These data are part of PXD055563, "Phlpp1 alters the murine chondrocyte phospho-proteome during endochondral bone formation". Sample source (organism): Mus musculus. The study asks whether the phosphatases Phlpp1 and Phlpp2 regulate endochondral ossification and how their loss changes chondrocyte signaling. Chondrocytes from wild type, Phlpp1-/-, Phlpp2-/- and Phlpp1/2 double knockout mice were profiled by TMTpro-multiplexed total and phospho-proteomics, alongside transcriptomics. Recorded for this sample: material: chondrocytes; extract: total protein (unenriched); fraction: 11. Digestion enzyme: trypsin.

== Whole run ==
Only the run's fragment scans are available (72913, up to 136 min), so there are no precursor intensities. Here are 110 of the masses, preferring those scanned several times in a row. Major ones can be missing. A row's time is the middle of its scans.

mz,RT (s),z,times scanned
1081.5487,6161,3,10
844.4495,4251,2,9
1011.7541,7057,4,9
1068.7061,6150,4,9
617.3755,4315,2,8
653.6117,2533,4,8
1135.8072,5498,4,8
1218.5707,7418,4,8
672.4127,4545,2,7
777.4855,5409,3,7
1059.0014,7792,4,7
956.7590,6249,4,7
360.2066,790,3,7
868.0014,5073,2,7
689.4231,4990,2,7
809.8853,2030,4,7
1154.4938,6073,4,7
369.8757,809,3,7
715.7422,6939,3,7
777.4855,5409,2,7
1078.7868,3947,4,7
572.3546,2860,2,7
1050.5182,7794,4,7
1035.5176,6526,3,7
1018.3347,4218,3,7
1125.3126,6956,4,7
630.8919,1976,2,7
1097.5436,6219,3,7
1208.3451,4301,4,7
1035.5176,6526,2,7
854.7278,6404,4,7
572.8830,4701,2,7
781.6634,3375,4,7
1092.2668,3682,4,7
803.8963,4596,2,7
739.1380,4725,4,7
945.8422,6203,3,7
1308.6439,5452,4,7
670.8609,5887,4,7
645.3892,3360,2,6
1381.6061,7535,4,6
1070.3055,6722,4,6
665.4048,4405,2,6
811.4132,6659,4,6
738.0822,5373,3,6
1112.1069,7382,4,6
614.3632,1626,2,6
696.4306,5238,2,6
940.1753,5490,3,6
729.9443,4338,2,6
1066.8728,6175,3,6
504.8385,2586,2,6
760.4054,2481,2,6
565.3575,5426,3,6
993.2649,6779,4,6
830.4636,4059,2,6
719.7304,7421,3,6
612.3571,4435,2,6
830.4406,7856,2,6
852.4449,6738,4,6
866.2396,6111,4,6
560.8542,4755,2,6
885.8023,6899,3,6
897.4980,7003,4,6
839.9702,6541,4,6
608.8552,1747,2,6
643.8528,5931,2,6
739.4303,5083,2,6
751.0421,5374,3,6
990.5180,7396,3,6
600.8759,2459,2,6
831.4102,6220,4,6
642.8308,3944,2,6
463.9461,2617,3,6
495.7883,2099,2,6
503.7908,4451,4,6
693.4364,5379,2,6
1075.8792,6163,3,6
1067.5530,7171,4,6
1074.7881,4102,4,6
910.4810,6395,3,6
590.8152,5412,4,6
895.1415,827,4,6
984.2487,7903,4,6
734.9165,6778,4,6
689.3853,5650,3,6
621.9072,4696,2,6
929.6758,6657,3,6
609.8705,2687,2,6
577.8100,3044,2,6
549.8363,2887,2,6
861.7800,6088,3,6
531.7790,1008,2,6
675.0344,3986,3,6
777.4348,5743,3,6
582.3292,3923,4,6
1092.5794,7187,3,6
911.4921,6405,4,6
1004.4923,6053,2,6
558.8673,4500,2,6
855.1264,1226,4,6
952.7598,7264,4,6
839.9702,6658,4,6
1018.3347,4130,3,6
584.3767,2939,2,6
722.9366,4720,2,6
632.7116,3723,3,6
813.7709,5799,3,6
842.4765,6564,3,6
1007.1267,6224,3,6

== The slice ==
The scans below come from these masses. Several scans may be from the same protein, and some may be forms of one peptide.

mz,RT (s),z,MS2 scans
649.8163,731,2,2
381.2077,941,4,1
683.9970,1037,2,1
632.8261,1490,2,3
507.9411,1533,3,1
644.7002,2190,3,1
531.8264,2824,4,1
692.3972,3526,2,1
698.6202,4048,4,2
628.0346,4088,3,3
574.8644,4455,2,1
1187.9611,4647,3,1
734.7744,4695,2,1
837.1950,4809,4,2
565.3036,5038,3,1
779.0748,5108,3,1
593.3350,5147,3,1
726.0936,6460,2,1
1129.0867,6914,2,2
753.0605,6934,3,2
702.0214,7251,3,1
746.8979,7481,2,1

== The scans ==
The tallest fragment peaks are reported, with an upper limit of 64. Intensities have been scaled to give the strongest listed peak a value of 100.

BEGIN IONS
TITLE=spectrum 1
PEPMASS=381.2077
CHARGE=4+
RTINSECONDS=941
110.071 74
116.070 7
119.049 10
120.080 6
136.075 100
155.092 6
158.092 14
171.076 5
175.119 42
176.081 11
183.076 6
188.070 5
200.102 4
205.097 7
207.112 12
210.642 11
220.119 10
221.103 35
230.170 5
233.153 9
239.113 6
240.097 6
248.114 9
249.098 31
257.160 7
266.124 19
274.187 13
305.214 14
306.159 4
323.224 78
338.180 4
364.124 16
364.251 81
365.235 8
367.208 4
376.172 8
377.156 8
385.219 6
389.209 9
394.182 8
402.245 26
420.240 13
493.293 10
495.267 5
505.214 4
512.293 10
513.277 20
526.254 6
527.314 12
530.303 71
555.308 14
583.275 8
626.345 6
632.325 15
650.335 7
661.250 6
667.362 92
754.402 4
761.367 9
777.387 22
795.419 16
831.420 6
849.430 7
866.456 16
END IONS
Proposed peptide: [TMTpro]-TSYAQHQQVR (99%)
Fragment ions:
* 175.119 = y1
* 274.187 = y2
* 402.245 = y3
* 530.303 = y4
* 667.362 = y5
* 795.419 = y6
* 866.456 = y7
* 493.293 = b2
* 158.092 = y1-NH3
* 257.160 = y2-NH3
* 385.219 = y3-NH3
* 512.293 = y4-H2O
* 513.277 = y4-NH3
* 650.335 = y5-NH3
* 849.430 = y7-NH3
* 200.102 = int AQ
* 266.124 = int QH
* 394.182 = int QHQ
* 110.071 = Imm-H
* 136.075 = Imm-Y
* 305.214 = tag ion

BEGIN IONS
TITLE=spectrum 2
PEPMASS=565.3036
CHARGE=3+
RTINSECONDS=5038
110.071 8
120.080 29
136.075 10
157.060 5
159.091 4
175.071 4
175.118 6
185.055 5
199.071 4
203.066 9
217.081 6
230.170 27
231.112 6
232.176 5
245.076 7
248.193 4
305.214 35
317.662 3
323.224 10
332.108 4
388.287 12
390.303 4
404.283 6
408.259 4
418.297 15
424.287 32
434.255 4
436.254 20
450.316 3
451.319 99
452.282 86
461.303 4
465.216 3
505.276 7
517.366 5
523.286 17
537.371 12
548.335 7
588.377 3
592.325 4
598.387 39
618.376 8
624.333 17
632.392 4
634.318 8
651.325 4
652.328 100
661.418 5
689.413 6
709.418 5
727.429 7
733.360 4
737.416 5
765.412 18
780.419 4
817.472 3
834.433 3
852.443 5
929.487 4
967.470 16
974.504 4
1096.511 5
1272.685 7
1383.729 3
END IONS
Proposed peptide: [TMTpro]-ALSEM[Oxidation]DEFK[TMTpro] (90%)
Fragment ions:
* 451.319 = y1
* 598.387 = y2
* 727.429 = y3
* 852.443 = b5
* 967.470 = b6
* 1096.511 = b7
* 709.418 = y3-H2O
* 834.433 = b5-H2O
* 120.080 = Imm-F
* 305.214 = tag ion

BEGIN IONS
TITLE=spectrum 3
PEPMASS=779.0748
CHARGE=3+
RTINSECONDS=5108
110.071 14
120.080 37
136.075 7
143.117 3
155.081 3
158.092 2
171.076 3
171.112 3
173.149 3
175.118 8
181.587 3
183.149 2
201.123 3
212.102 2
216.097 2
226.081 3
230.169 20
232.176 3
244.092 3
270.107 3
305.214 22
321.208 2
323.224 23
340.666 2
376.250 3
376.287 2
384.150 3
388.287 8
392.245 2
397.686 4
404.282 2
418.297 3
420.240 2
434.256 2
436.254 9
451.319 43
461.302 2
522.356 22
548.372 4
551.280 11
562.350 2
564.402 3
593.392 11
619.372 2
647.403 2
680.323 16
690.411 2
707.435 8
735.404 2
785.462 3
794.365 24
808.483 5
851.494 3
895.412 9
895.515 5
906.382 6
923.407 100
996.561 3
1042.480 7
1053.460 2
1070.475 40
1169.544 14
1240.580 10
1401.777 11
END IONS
Proposed peptide: [TMTpro]-MDENEFVAVTSTNAAK[TMTpro] (99%)
Fragment ions:
* 451.319 = y1
* 522.356 = y2
* 593.392 = y3
* 707.435 = y4
* 808.483 = y5
* 895.515 = y6
* 996.561 = y7
* 436.254 = b1
* 551.280 = b2
* 680.323 = b3
* 794.365 = b4
* 923.407 = b5
* 1070.475 = b6
* 1169.544 = b7
* 1240.580 = b8
* 690.411 = y4-NH3
* 906.382 = b5-NH3
* 895.412 = a5
* 1042.480 = a6
* 143.117 = int VA-CO
* 171.112 = int VA
* 201.123 = int VT
* 216.097 = int TN
* 226.081 = int EN-H2O
* 244.092 = int EN
* 120.080 = Imm-F
* 305.214 = tag ion

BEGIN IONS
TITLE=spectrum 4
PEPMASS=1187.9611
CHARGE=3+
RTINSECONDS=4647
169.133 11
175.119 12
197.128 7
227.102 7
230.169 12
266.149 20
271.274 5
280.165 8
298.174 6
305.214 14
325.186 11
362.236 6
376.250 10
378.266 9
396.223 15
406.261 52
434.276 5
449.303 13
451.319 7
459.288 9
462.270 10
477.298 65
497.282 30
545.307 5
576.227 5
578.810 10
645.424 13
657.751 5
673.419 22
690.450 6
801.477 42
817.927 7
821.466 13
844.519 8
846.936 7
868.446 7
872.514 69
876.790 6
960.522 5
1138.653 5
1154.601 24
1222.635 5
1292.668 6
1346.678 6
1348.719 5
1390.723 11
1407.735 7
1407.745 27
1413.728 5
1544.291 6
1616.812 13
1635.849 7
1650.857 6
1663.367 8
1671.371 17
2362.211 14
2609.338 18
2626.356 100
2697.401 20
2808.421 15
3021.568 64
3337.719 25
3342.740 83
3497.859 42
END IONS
Proposed peptide: [TMTpro]-TAPVQAPPAPVTVTETPEPAM[Oxidation]PSGVYRPPGAR (90%)
Fragment ions:
* 175.119 = y1
* 497.282 = y5
* 578.810 = y11²⁺
* 406.261 = b1
* 477.298 = b2
* 673.419 = b4
* 801.477 = b5
* 872.514 = b6
* 1407.745 = y14-CH4SO
* 2626.356 = y26-CH4SO
* 2697.401 = y27-CH4SO
* 3021.568 = y30-CH4SO
* 459.288 = b2-H2O
* 378.266 = a1
* 449.303 = a2
* 645.424 = a4
* 844.519 = a6
* 266.149 = int APP
* 280.165 = int PVT-H2O
* 298.174 = int PVT
* 325.186 = int PVQ
* 396.223 = int APVQ
* 462.270 = int PPAPV
* 305.214 = tag ion

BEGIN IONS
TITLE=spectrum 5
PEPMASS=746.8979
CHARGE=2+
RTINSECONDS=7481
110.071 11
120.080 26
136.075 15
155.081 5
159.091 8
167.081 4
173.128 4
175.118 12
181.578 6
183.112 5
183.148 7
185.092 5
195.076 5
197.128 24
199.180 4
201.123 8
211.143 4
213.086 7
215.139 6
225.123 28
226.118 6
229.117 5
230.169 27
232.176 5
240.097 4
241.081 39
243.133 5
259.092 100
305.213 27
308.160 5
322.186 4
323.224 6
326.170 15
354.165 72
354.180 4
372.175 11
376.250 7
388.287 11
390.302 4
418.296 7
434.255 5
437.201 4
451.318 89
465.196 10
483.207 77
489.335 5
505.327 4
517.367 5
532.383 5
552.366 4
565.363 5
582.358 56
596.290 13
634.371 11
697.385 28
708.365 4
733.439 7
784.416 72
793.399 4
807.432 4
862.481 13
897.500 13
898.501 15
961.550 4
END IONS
Proposed peptide: unidentified

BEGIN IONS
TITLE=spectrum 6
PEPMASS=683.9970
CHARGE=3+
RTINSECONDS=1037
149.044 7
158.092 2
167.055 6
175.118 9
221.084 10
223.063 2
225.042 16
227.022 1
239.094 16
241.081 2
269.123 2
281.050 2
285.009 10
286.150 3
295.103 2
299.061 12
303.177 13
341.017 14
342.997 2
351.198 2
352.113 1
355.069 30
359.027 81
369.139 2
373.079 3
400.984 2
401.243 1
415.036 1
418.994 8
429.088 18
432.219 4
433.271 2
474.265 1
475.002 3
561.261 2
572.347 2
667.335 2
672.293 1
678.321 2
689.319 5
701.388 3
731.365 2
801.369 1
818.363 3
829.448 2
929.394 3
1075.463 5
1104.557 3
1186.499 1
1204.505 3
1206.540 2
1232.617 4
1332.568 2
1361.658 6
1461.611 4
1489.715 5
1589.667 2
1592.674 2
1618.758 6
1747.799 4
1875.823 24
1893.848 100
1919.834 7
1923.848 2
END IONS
Proposed peptide: [TMTpro]-QREQEEQEQEEQR (99%)
Fragment ions:
* 175.118 = y1
* 303.177 = y2
* 432.219 = y3
* 561.261 = y4
* 689.319 = y5
* 818.363 = y6
* 1075.463 = y8
* 1204.505 = y9
* 1332.568 = y10
* 1461.611 = y11
* 433.271 = b1
* 1104.557 = b6
* 1232.617 = b7
* 1361.658 = b8
* 1489.715 = b9
* 1618.758 = b10
* 1747.799 = b11
* 158.092 = y1-NH3
* 286.150 = y2-NH3
* 672.293 = y5-NH3
* 929.394 = y7-NH3
* 1186.499 = y9-H2O
* 572.347 = b2-NH3
* 701.388 = b3-NH3
* 351.198 = b3-NH3²⁺
* 829.448 = b4-NH3
* 801.369 = b10-NH3²⁺
* 678.321 = p-NH3³⁺

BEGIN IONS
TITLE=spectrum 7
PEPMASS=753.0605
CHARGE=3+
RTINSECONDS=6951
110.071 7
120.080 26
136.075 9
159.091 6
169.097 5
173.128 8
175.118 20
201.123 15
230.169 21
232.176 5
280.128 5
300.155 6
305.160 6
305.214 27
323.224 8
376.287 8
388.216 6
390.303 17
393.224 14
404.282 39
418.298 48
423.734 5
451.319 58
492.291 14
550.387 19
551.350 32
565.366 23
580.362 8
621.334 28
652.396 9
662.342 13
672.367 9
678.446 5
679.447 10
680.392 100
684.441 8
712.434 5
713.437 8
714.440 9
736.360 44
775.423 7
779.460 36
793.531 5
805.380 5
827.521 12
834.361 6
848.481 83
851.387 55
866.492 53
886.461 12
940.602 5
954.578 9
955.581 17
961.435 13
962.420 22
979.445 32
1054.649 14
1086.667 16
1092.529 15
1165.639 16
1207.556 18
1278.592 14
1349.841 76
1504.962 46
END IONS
Proposed peptide: [TMTpro]-VFEVSLADLQN[Deamidated]DEVAFR (99%)
Fragment ions:
* 175.118 = y1
* 393.224 = y3
* 492.291 = y4
* 621.334 = y5
* 736.360 = y6
* 851.387 = y7
* 979.445 = y8
* 1092.529 = y9
* 1207.556 = y10
* 1278.592 = y11
* 404.282 = b1
* 551.350 = b2
* 680.392 = b3
* 779.460 = b4
* 866.492 = b5
* 1165.639 = b8
* 305.160 = y2-NH3
* 834.361 = y7-NH3
* 961.435 = y8-H2O
* 962.420 = y8-NH3
* 848.481 = b5-H2O
* 376.287 = a1
* 652.396 = a3
* 173.128 = int SL-CO
* 201.123 = int SL
* 300.155 = int LAD
* 120.080 = Imm-F
* 305.214 = tag ion

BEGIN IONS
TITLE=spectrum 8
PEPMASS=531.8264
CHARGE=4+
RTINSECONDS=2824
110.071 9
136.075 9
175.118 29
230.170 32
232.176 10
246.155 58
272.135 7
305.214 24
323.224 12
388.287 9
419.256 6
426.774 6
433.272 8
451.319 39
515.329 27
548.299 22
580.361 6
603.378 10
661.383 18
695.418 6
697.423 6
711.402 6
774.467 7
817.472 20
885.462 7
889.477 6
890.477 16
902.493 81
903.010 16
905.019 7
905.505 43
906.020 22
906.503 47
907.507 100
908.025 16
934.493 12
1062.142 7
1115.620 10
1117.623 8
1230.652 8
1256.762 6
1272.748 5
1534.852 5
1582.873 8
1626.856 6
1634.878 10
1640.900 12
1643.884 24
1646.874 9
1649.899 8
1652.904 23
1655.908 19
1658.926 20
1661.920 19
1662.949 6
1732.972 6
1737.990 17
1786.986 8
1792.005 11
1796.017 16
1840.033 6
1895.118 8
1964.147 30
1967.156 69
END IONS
Proposed peptide: [TMTpro]-K[TMTpro]DK[TMTpro]EMEK[TMTpro] (90%)
Fragment ions:
* 451.319 = y1
* 580.361 = y2
* 711.402 = y3
* 1272.748 = y5
* 426.774 = b2²⁺
* 305.214 = tag ion

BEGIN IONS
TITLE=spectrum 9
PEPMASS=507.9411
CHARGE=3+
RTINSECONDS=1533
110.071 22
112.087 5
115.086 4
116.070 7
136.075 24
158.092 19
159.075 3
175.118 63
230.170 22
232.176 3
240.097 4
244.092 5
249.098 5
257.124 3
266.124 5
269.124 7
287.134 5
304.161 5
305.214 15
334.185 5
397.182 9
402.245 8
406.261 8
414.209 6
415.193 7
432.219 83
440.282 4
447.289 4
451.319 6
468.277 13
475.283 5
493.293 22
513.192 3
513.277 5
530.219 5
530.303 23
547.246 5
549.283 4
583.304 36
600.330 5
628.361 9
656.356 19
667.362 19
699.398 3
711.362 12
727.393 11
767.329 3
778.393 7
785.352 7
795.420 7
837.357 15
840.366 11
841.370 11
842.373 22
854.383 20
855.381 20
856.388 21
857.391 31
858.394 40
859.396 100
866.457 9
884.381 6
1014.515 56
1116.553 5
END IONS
Same neutral mass as scan 1, in a different charge state, but 10 min later. Shared peaks include that scan's b2, y1, y3, y4, y5, y6 and y7.
Proposed peptide: [TMTpro]-TSYAQHQQVR (99%)
Fragment ions:
* 175.118 = y1
* 402.245 = y3
* 530.303 = y4
* 667.362 = y5
* 334.185 = y5²⁺
* 795.420 = y6
* 866.457 = y7
* 1116.553 = y9
* 406.261 = b1
* 493.293 = b2
* 656.356 = b3
* 727.393 = b4
* 158.092 = y1-NH3
* 513.277 = y4-NH3
* 778.393 = y6-NH3
* 475.283 = b2-H2O
* 628.361 = a3
* 699.398 = a4
* 110.071 = Imm-H
* 112.087 = Imm-R-NH3
* 136.075 = Imm-Y
* 305.214 = tag ion

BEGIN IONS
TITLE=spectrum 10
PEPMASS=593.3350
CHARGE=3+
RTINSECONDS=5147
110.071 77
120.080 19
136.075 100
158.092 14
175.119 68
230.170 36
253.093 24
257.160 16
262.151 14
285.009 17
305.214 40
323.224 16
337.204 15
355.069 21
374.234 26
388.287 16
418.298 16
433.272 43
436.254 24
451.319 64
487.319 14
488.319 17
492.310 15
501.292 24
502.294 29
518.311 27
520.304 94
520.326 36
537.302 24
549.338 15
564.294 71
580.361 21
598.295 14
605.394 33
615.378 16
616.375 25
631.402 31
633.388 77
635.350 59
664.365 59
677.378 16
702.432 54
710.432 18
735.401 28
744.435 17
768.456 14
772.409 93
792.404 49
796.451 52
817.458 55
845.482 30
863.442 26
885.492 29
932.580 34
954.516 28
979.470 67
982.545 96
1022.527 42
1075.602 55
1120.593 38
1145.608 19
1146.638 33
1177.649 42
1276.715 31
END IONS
Proposed peptide: [TMTpro]-QSIYPLHDVFVR (99%)
Fragment ions:
* 175.119 = y1
* 520.326 = y4
* 635.350 = y5
* 772.409 = y6
* 885.492 = y7
* 982.545 = y8
* 1145.608 = y9
* 433.272 = b1
* 520.304 = b2
* 633.388 = b3
* 796.451 = b4
* 158.092 = y1-NH3
* 257.160 = y2-NH3
* 664.365 = y11-H2O²⁺
* 502.294 = b2-H2O
* 615.378 = b3-H2O
* 492.310 = a2
* 605.394 = a3
* 768.456 = a4
* 253.093 = int HD
* 110.071 = Imm-H
* 120.080 = Imm-F
* 136.075 = Imm-Y
* 305.214 = tag ion

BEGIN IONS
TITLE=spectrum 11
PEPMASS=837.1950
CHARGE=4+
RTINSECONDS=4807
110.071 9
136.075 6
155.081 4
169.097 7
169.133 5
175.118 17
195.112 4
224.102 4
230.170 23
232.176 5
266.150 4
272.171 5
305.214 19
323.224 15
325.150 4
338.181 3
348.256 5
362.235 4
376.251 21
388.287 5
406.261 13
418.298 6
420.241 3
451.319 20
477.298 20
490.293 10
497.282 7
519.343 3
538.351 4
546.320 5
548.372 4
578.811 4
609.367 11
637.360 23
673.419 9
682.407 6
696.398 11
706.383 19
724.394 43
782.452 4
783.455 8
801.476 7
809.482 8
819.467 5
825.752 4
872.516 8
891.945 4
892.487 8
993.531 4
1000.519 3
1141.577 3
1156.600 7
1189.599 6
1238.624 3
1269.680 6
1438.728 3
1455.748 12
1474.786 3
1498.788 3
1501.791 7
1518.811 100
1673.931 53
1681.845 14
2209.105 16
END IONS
Proposed peptide: [TMTpro]-TAPVQAPPAPVTETPEPAMPSGVYRPPGAR (90%)
Fragment ions:
* 175.118 = y1
* 497.282 = y5
* 578.811 = y11²⁺
* 1455.748 = y14
* 1681.845 = y16
* 891.945 = y17²⁺
* 2209.105 = y21
* 406.261 = b1
* 477.298 = b2
* 673.419 = b4
* 801.476 = b5
* 872.516 = b6
* 1438.728 = y14-NH3
* 266.150 = int APP
* 136.075 = Imm-Y
* 305.214 = tag ion

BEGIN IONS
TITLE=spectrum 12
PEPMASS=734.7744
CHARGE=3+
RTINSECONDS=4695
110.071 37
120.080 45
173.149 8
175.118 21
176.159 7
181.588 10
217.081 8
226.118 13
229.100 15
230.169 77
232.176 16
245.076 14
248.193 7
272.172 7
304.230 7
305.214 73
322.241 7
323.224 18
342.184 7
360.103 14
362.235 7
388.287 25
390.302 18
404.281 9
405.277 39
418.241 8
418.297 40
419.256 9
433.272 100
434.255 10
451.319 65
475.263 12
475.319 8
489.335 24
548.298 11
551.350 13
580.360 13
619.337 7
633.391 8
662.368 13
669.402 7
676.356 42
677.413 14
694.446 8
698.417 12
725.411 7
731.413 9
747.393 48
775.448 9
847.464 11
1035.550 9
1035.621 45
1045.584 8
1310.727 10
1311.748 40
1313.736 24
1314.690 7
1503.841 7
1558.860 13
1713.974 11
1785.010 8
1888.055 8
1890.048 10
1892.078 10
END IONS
Proposed peptide: [TMTpro]-LAPISEEGK[TMTpro]PQLVGR (65%)
Fragment ions:
* 175.118 = y1
* 669.402 = y6
* 551.350 = y7²⁺
* 1503.841 = y11
* 1713.974 = y13
* 1785.010 = y14
* 418.297 = b1
* 489.335 = b2
* 390.302 = a1
* 305.214 = tag ion

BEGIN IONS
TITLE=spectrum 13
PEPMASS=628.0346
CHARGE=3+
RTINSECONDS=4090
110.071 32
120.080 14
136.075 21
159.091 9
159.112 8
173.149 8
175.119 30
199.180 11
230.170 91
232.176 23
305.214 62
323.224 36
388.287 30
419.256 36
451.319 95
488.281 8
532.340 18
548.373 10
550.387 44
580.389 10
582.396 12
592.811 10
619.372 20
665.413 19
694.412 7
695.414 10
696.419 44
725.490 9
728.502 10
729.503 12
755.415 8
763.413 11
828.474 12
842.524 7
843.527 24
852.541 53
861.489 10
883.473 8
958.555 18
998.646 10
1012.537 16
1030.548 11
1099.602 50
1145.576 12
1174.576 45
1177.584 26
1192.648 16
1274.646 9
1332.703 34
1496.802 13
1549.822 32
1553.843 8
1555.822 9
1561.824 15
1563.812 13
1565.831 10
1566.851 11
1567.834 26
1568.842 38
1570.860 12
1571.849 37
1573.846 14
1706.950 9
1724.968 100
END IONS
Proposed peptide: [TMTpro]-K[TMTpro]DW[Oxidation]YDVK[TMTpro] (90%)
Fragment ions:
* 451.319 = y1
* 550.387 = y2
* 665.413 = y3
* 828.474 = y4
* 1030.548 = y5
* 1145.576 = y6
* 852.541 = b2
* 1332.703 = b5
* 1012.537 = y5-H2O
* 136.075 = Imm-Y
* 159.091 = Imm-W
* 305.214 = tag ion

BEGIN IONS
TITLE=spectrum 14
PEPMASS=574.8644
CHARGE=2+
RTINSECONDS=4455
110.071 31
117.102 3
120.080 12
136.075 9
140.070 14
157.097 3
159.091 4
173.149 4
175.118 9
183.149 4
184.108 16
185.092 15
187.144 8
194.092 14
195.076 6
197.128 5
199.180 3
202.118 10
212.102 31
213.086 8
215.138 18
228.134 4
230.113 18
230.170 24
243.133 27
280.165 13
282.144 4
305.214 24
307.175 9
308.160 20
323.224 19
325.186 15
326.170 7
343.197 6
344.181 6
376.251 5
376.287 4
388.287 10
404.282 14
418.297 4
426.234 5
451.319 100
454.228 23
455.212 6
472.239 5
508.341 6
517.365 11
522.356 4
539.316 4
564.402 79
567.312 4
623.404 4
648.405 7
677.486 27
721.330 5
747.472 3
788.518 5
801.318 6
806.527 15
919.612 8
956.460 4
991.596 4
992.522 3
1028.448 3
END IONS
Proposed peptide: QTIELLK[TMTpro] (50%); or QTLEILK[TMTpro] (50%)
Fragment ions (first sequence):
* 451.319 = y1
* 564.402 = y2
* 677.486 = y3
* 806.527 = y4
* 919.612 = y5
* 230.113 = b2
* 343.197 = b3
* 472.239 = b4
* 788.518 = y4-H2O
* 212.102 = b2-H2O
* 213.086 = b2-NH3
* 325.186 = b3-H2O
* 326.170 = b3-NH3
* 454.228 = b4-H2O
* 455.212 = b4-NH3
* 567.312 = b5-H2O
* 202.118 = a2
* 187.144 = int TI-CO
* 197.128 = int TI-H2O
* 215.138 = int TI
* 243.133 = int IE
* 344.181 = int TIE
* 305.214 = tag ion

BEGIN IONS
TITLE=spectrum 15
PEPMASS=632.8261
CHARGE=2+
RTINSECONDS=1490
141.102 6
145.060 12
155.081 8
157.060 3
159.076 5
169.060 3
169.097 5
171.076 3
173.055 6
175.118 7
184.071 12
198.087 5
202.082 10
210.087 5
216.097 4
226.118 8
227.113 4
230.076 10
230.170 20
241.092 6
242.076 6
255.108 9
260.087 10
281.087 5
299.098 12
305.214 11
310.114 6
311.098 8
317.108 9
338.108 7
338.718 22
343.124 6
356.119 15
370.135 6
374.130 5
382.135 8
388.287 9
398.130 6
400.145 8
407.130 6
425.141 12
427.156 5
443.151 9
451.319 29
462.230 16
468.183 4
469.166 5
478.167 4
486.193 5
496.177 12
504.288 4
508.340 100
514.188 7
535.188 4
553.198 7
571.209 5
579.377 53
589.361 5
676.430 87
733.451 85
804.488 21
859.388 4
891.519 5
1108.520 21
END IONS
Proposed peptide: SGDGGSAGPAGK[TMTpro] (99%)
Fragment ions:
* 451.319 = y1
* 508.340 = y2
* 579.377 = y3
* 676.430 = y4
* 733.451 = y5
* 804.488 = y6
* 891.519 = y7
* 145.060 = b2
* 260.087 = b3
* 317.108 = b4
* 374.130 = b5
* 242.076 = b3-H2O
* 299.098 = b4-H2O
* 356.119 = b5-H2O
* 443.151 = b6-H2O
* 514.188 = b7-H2O
* 571.209 = b8-H2O
* 141.102 = int PA-CO
* 155.081 = int GP
* 159.076 = int SA
* 169.097 = int PA
* 173.055 = int GD
* 184.071 = int GGS-H2O
* 198.087 = int GSA-H2O
* 202.082 = int GGS
* 216.097 = int GSA
* 226.118 = int AGP
* 230.076 = int GDG
* 305.214 = tag ion

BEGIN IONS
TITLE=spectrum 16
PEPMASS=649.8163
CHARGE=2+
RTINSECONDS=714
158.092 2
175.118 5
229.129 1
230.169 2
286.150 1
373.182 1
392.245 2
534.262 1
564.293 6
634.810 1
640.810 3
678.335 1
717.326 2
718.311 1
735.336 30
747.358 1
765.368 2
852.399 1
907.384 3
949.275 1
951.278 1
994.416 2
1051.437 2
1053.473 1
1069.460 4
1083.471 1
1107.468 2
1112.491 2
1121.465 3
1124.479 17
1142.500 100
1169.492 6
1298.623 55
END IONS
Proposed peptide: [TMTpro]-SGDGGSSGSGAR (99%)
Fragment ions:
* 175.118 = y1
* 534.262 = y6
* 735.336 = y9
* 907.384 = y11
* 392.245 = b1
* 564.293 = b3
* 678.335 = b5
* 765.368 = b6
* 852.399 = b7
* 1053.473 = b10
* 158.092 = y1-NH3
* 229.129 = y2-NH3
* 286.150 = y3-NH3
* 373.182 = y4-NH3
* 717.326 = y9-H2O
* 718.311 = y9-NH3
* 747.358 = b6-H2O
* 640.810 = p-H2O²⁺
* 1298.623 = p

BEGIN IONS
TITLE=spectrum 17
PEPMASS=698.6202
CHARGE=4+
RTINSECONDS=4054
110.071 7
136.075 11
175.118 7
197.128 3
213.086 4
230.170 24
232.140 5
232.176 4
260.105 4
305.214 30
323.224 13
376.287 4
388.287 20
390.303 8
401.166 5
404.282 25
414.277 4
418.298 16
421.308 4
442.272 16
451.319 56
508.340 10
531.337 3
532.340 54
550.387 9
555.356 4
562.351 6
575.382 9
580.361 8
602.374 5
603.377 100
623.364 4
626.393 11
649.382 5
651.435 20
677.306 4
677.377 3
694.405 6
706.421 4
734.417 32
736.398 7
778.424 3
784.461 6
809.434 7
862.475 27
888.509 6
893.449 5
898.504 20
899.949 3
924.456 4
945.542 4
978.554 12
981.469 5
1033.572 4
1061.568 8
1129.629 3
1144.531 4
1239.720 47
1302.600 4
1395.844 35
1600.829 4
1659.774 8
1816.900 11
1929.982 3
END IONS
Proposed peptide: [TMTpro]-VQAMQISEK[TMTpro]EDDDNEK[TMTpro] (99%)
Fragment ions:
* 451.319 = y1
* 580.361 = y2
* 694.405 = y3
* 809.434 = y4
* 924.456 = y5
* 1600.829 = y8
* 1816.900 = y10
* 1929.982 = y11
* 404.282 = b1
* 532.340 = b2
* 603.377 = b3
* 734.417 = b4
* 862.475 = b5
* 562.351 = y2-H2O
* 677.377 = y3-NH3
* 899.949 = y10-H2O²⁺
* 376.287 = a1
* 575.382 = a3
* 706.421 = a4
* 260.105 = int MQ
* 649.382 = int SEK[TMTpro]
* 778.424 = int SEK[TMTpro]E
* 305.214 = tag ion

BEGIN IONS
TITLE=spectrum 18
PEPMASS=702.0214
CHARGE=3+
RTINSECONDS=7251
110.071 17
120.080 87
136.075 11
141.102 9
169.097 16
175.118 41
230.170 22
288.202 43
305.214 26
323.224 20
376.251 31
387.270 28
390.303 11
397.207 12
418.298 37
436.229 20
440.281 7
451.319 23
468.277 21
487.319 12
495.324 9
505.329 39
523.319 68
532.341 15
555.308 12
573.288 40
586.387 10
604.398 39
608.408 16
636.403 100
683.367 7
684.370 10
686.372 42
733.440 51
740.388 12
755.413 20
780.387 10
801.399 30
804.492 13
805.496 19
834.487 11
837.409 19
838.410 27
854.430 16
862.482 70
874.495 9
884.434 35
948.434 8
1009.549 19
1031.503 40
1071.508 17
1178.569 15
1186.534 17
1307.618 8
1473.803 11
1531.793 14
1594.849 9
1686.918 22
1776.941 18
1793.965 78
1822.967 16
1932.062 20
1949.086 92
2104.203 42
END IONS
Proposed peptide: [TMTpro]-LSVEEFFM[Oxidation]DLHNFR (99%)
Fragment ions:
* 175.118 = y1
* 436.229 = y3
* 573.288 = y4
* 686.372 = y5
* 801.399 = y6
* 948.434 = y7
* 418.298 = b1
* 505.329 = b2
* 604.398 = b3
* 733.440 = b4
* 862.482 = b5
* 1009.549 = b6
* 884.434 = y7-CH4SO
* 1031.503 = y8-CH4SO
* 1178.569 = y9-CH4SO
* 1307.618 = y10-CH4SO
* 487.319 = b2-H2O
* 586.387 = b3-H2O
* 390.303 = a1
* 834.487 = a5
* 110.071 = Imm-H
* 120.080 = Imm-F
* 305.214 = tag ion
Probable second peptide in the scan: [TMTpro]-AFIPAIDSFGFETDLR, charge 3, m/z 701.71; its peaks: y2 288.202, b2 523.319, b3 636.403, y6 780.387, b5 804.492, y7 837.409, y9 1071.508, y10 1186.534

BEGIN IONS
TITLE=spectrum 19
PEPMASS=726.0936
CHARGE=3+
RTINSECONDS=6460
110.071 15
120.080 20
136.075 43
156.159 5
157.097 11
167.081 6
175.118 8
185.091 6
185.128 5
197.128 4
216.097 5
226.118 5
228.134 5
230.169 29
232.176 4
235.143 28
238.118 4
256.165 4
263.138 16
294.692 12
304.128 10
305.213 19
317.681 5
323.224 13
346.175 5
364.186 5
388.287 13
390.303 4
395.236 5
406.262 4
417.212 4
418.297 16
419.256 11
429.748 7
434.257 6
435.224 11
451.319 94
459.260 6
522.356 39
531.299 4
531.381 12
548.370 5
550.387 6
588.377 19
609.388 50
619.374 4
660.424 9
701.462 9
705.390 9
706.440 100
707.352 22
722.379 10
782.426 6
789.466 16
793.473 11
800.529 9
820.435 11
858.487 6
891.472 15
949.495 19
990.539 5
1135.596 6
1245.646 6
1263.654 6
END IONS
Proposed peptide: [TMTpro]-LIEEC[Carbamidomethyl]VSQIVLHK[TMTpro] (99%)
Fragment ions:
* 451.319 = y1
* 588.377 = y2
* 294.692 = y2²⁺
* 701.462 = y3
* 800.529 = y4
* 418.297 = b1
* 531.381 = b2
* 660.424 = b3
* 789.466 = b4
* 949.495 = b5
* 1135.596 = b7
* 1263.654 = b8
* 1245.646 = b8-H2O
* 390.303 = a1
* 110.071 = Imm-H
* 305.213 = tag ion

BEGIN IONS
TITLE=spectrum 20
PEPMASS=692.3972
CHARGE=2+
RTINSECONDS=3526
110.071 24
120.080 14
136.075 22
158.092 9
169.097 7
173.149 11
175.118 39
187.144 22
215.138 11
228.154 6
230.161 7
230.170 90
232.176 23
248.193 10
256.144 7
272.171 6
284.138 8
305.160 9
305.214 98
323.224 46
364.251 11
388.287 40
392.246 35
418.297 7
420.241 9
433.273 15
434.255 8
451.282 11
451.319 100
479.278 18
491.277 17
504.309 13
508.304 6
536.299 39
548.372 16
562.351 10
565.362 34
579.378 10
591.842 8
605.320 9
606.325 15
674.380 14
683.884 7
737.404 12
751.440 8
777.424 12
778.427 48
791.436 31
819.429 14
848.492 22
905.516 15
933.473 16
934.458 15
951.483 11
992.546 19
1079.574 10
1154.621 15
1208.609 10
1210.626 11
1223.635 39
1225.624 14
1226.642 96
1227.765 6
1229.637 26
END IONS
Proposed peptide: [TMTpro]-SSGPWNK[TMTpro] (99%)
Fragment ions:
* 451.319 = y1
* 565.362 = y2
* 751.440 = y3
* 848.492 = y4
* 905.516 = y5
* 992.546 = y6
* 392.246 = b1
* 479.278 = b2
* 536.299 = b3
* 819.429 = b5
* 933.473 = b6
* 364.251 = a1
* 451.282 = a2
* 508.304 = a3
* 791.436 = a5
* 683.884 = p-NH3²⁺
* 305.214 = tag ion

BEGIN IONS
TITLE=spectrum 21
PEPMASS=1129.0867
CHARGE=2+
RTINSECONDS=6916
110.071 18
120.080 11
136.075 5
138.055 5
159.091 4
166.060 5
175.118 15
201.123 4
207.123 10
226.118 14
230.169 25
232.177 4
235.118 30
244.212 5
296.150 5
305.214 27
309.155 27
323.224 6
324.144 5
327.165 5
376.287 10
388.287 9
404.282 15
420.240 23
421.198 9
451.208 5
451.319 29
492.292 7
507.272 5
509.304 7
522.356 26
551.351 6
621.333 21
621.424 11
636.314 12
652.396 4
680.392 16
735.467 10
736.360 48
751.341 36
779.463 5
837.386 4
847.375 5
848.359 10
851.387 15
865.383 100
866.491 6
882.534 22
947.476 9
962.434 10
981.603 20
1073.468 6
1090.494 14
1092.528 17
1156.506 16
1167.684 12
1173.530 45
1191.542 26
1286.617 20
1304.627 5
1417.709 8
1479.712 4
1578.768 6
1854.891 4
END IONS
Same neutral mass as scan 7, at another charge. Shared peaks include that scan's b4, b5, y1, y4, y5, y6, y7 and y9.
Proposed peptide: [TMTpro]-VFEVSLADLQN[Deamidated]DEVAFR (99%)
Fragment ions:
* 175.118 = y1
* 492.292 = y4
* 621.333 = y5
* 736.360 = y6
* 851.387 = y7
* 1092.528 = y9
* 404.282 = b1
* 551.351 = b2
* 680.392 = b3
* 779.463 = b4
* 866.491 = b5
* 376.287 = a1
* 652.396 = a3
* 120.080 = Imm-F
* 305.214 = tag ion

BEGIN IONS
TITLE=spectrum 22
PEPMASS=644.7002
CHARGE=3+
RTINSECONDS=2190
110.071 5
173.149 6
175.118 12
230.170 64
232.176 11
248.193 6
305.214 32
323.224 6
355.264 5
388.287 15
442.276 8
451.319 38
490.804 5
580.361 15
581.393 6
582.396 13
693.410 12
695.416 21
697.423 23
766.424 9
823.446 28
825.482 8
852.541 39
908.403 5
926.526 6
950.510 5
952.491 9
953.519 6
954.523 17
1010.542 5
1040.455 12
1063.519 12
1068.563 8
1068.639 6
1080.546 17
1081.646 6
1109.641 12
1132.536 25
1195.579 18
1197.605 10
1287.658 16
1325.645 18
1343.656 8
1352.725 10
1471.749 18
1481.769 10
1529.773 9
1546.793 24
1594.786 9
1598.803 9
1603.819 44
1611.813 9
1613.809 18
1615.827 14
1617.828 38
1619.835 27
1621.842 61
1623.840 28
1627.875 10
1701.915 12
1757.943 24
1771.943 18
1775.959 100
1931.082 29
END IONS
Proposed peptide: [TMTpro]-K[TMTpro]DQEGGEEK[TMTpro] (99%)
Fragment ions:
* 451.319 = y1
* 580.361 = y2
* 766.424 = y4
* 823.446 = y5
* 952.491 = y6
* 1080.546 = y7
* 1195.579 = y8
* 852.541 = b2
* 490.804 = b3²⁺
* 1109.641 = b4
* 1352.725 = b7
* 1481.769 = b8
* 1063.519 = y7-NH3
* 1081.646 = a4
* 305.214 = tag ion

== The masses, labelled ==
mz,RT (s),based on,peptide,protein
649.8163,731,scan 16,[TMTpro]-SGDGGSSGSGAR,Cdv3
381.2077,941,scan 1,[TMTpro]-TSYAQHQQVR,Rps3a
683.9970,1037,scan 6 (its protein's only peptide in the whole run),[TMTpro]-QREQEEQEQEEQR,Ankzf1 (rests on one peptide)
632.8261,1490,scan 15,SGDGGSAGPAGK[TMTpro],Cdv3
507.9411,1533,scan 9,[TMTpro]-TSYAQHQQVR,Rps3a
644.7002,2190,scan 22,[TMTpro]-K[TMTpro]DQEGGEEK[TMTpro],Diaph1
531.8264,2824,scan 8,[TMTpro]-K[TMTpro]DK[TMTpro]EMEK[TMTpro],Cdv3
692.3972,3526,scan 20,[TMTpro]-SSGPWNK[TMTpro],Cdv3
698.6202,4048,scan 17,[TMTpro]-VQAMQISEK[TMTpro]EDDDNEK[TMTpro],Cdv3
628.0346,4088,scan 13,[TMTpro]-K[TMTpro]DW[Oxidation]YDVK[TMTpro],Rps3a
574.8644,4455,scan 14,QTIELLK[TMTpro] (I or L uncertain),Dnah17 (or a close relative)
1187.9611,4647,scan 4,[TMTpro]-TAPVQAPPAPVTVTETPEPAM[Oxidation]PSGVYRPPGAR,Cdv3
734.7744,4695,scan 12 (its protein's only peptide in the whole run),[TMTpro]-LAPISEEGK[TMTpro]PQLVGR (uncertain),"Wnk4, if the peptide is right (rests on one peptide)"
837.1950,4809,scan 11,[TMTpro]-TAPVQAPPAPVTETPEPAMPSGVYRPPGAR,a variant or close relative of Cdv3
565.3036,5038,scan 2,[TMTpro]-ALSEM[Oxidation]DEFK[TMTpro],Dnah17
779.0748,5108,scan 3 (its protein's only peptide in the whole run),[TMTpro]-MDENEFVAVTSTNAAK[TMTpro],Dpysl4 (rests on one peptide)
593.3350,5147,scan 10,[TMTpro]-QSIYPLHDVFVR,Rps3a
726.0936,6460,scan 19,[TMTpro]-LIEEC[Carbamidomethyl]VSQIVLHK[TMTpro],Diaph1
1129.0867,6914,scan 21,[TMTpro]-VFEVSLADLQN[Deamidated]DEVAFR,Rps3a
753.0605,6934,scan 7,[TMTpro]-VFEVSLADLQN[Deamidated]DEVAFR,Rps3a
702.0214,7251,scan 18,[TMTpro]-LSVEEFFM[Oxidation]DLHNFR,Diaph1
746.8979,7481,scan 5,unlabelled,-

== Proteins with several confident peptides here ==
- Scans 1, 7, 9, 10, 13 and 21: 4 peptides of Small ribosomal subunit protein eS1 (Rps3a, P97351). These scans cover residues 28-34, 66-82, 153-162 and 202-213 of its 264 residues.
- Scans 2 and 14: 2 peptides of Dynein axonemal heavy chain 17 (Dnah17, Q69Z23). These scans cover residues 1145-1151 and 3763-3771 of its 4481 residues. 1 of the peptides could also come from a close relative.
- Scans 4, 8, 11, 15, 16, 17 and 20: 7 peptides of Protein CDV3 (Cdv3, Q4VAA2) or of its close relatives.
- Scans 18, 19 and 22: 3 peptides of Protein diaphanous homolog 1 (Diaph1, O08808). These scans cover residues 424-436, 813-821 and 1112-1125 of its 1255 residues.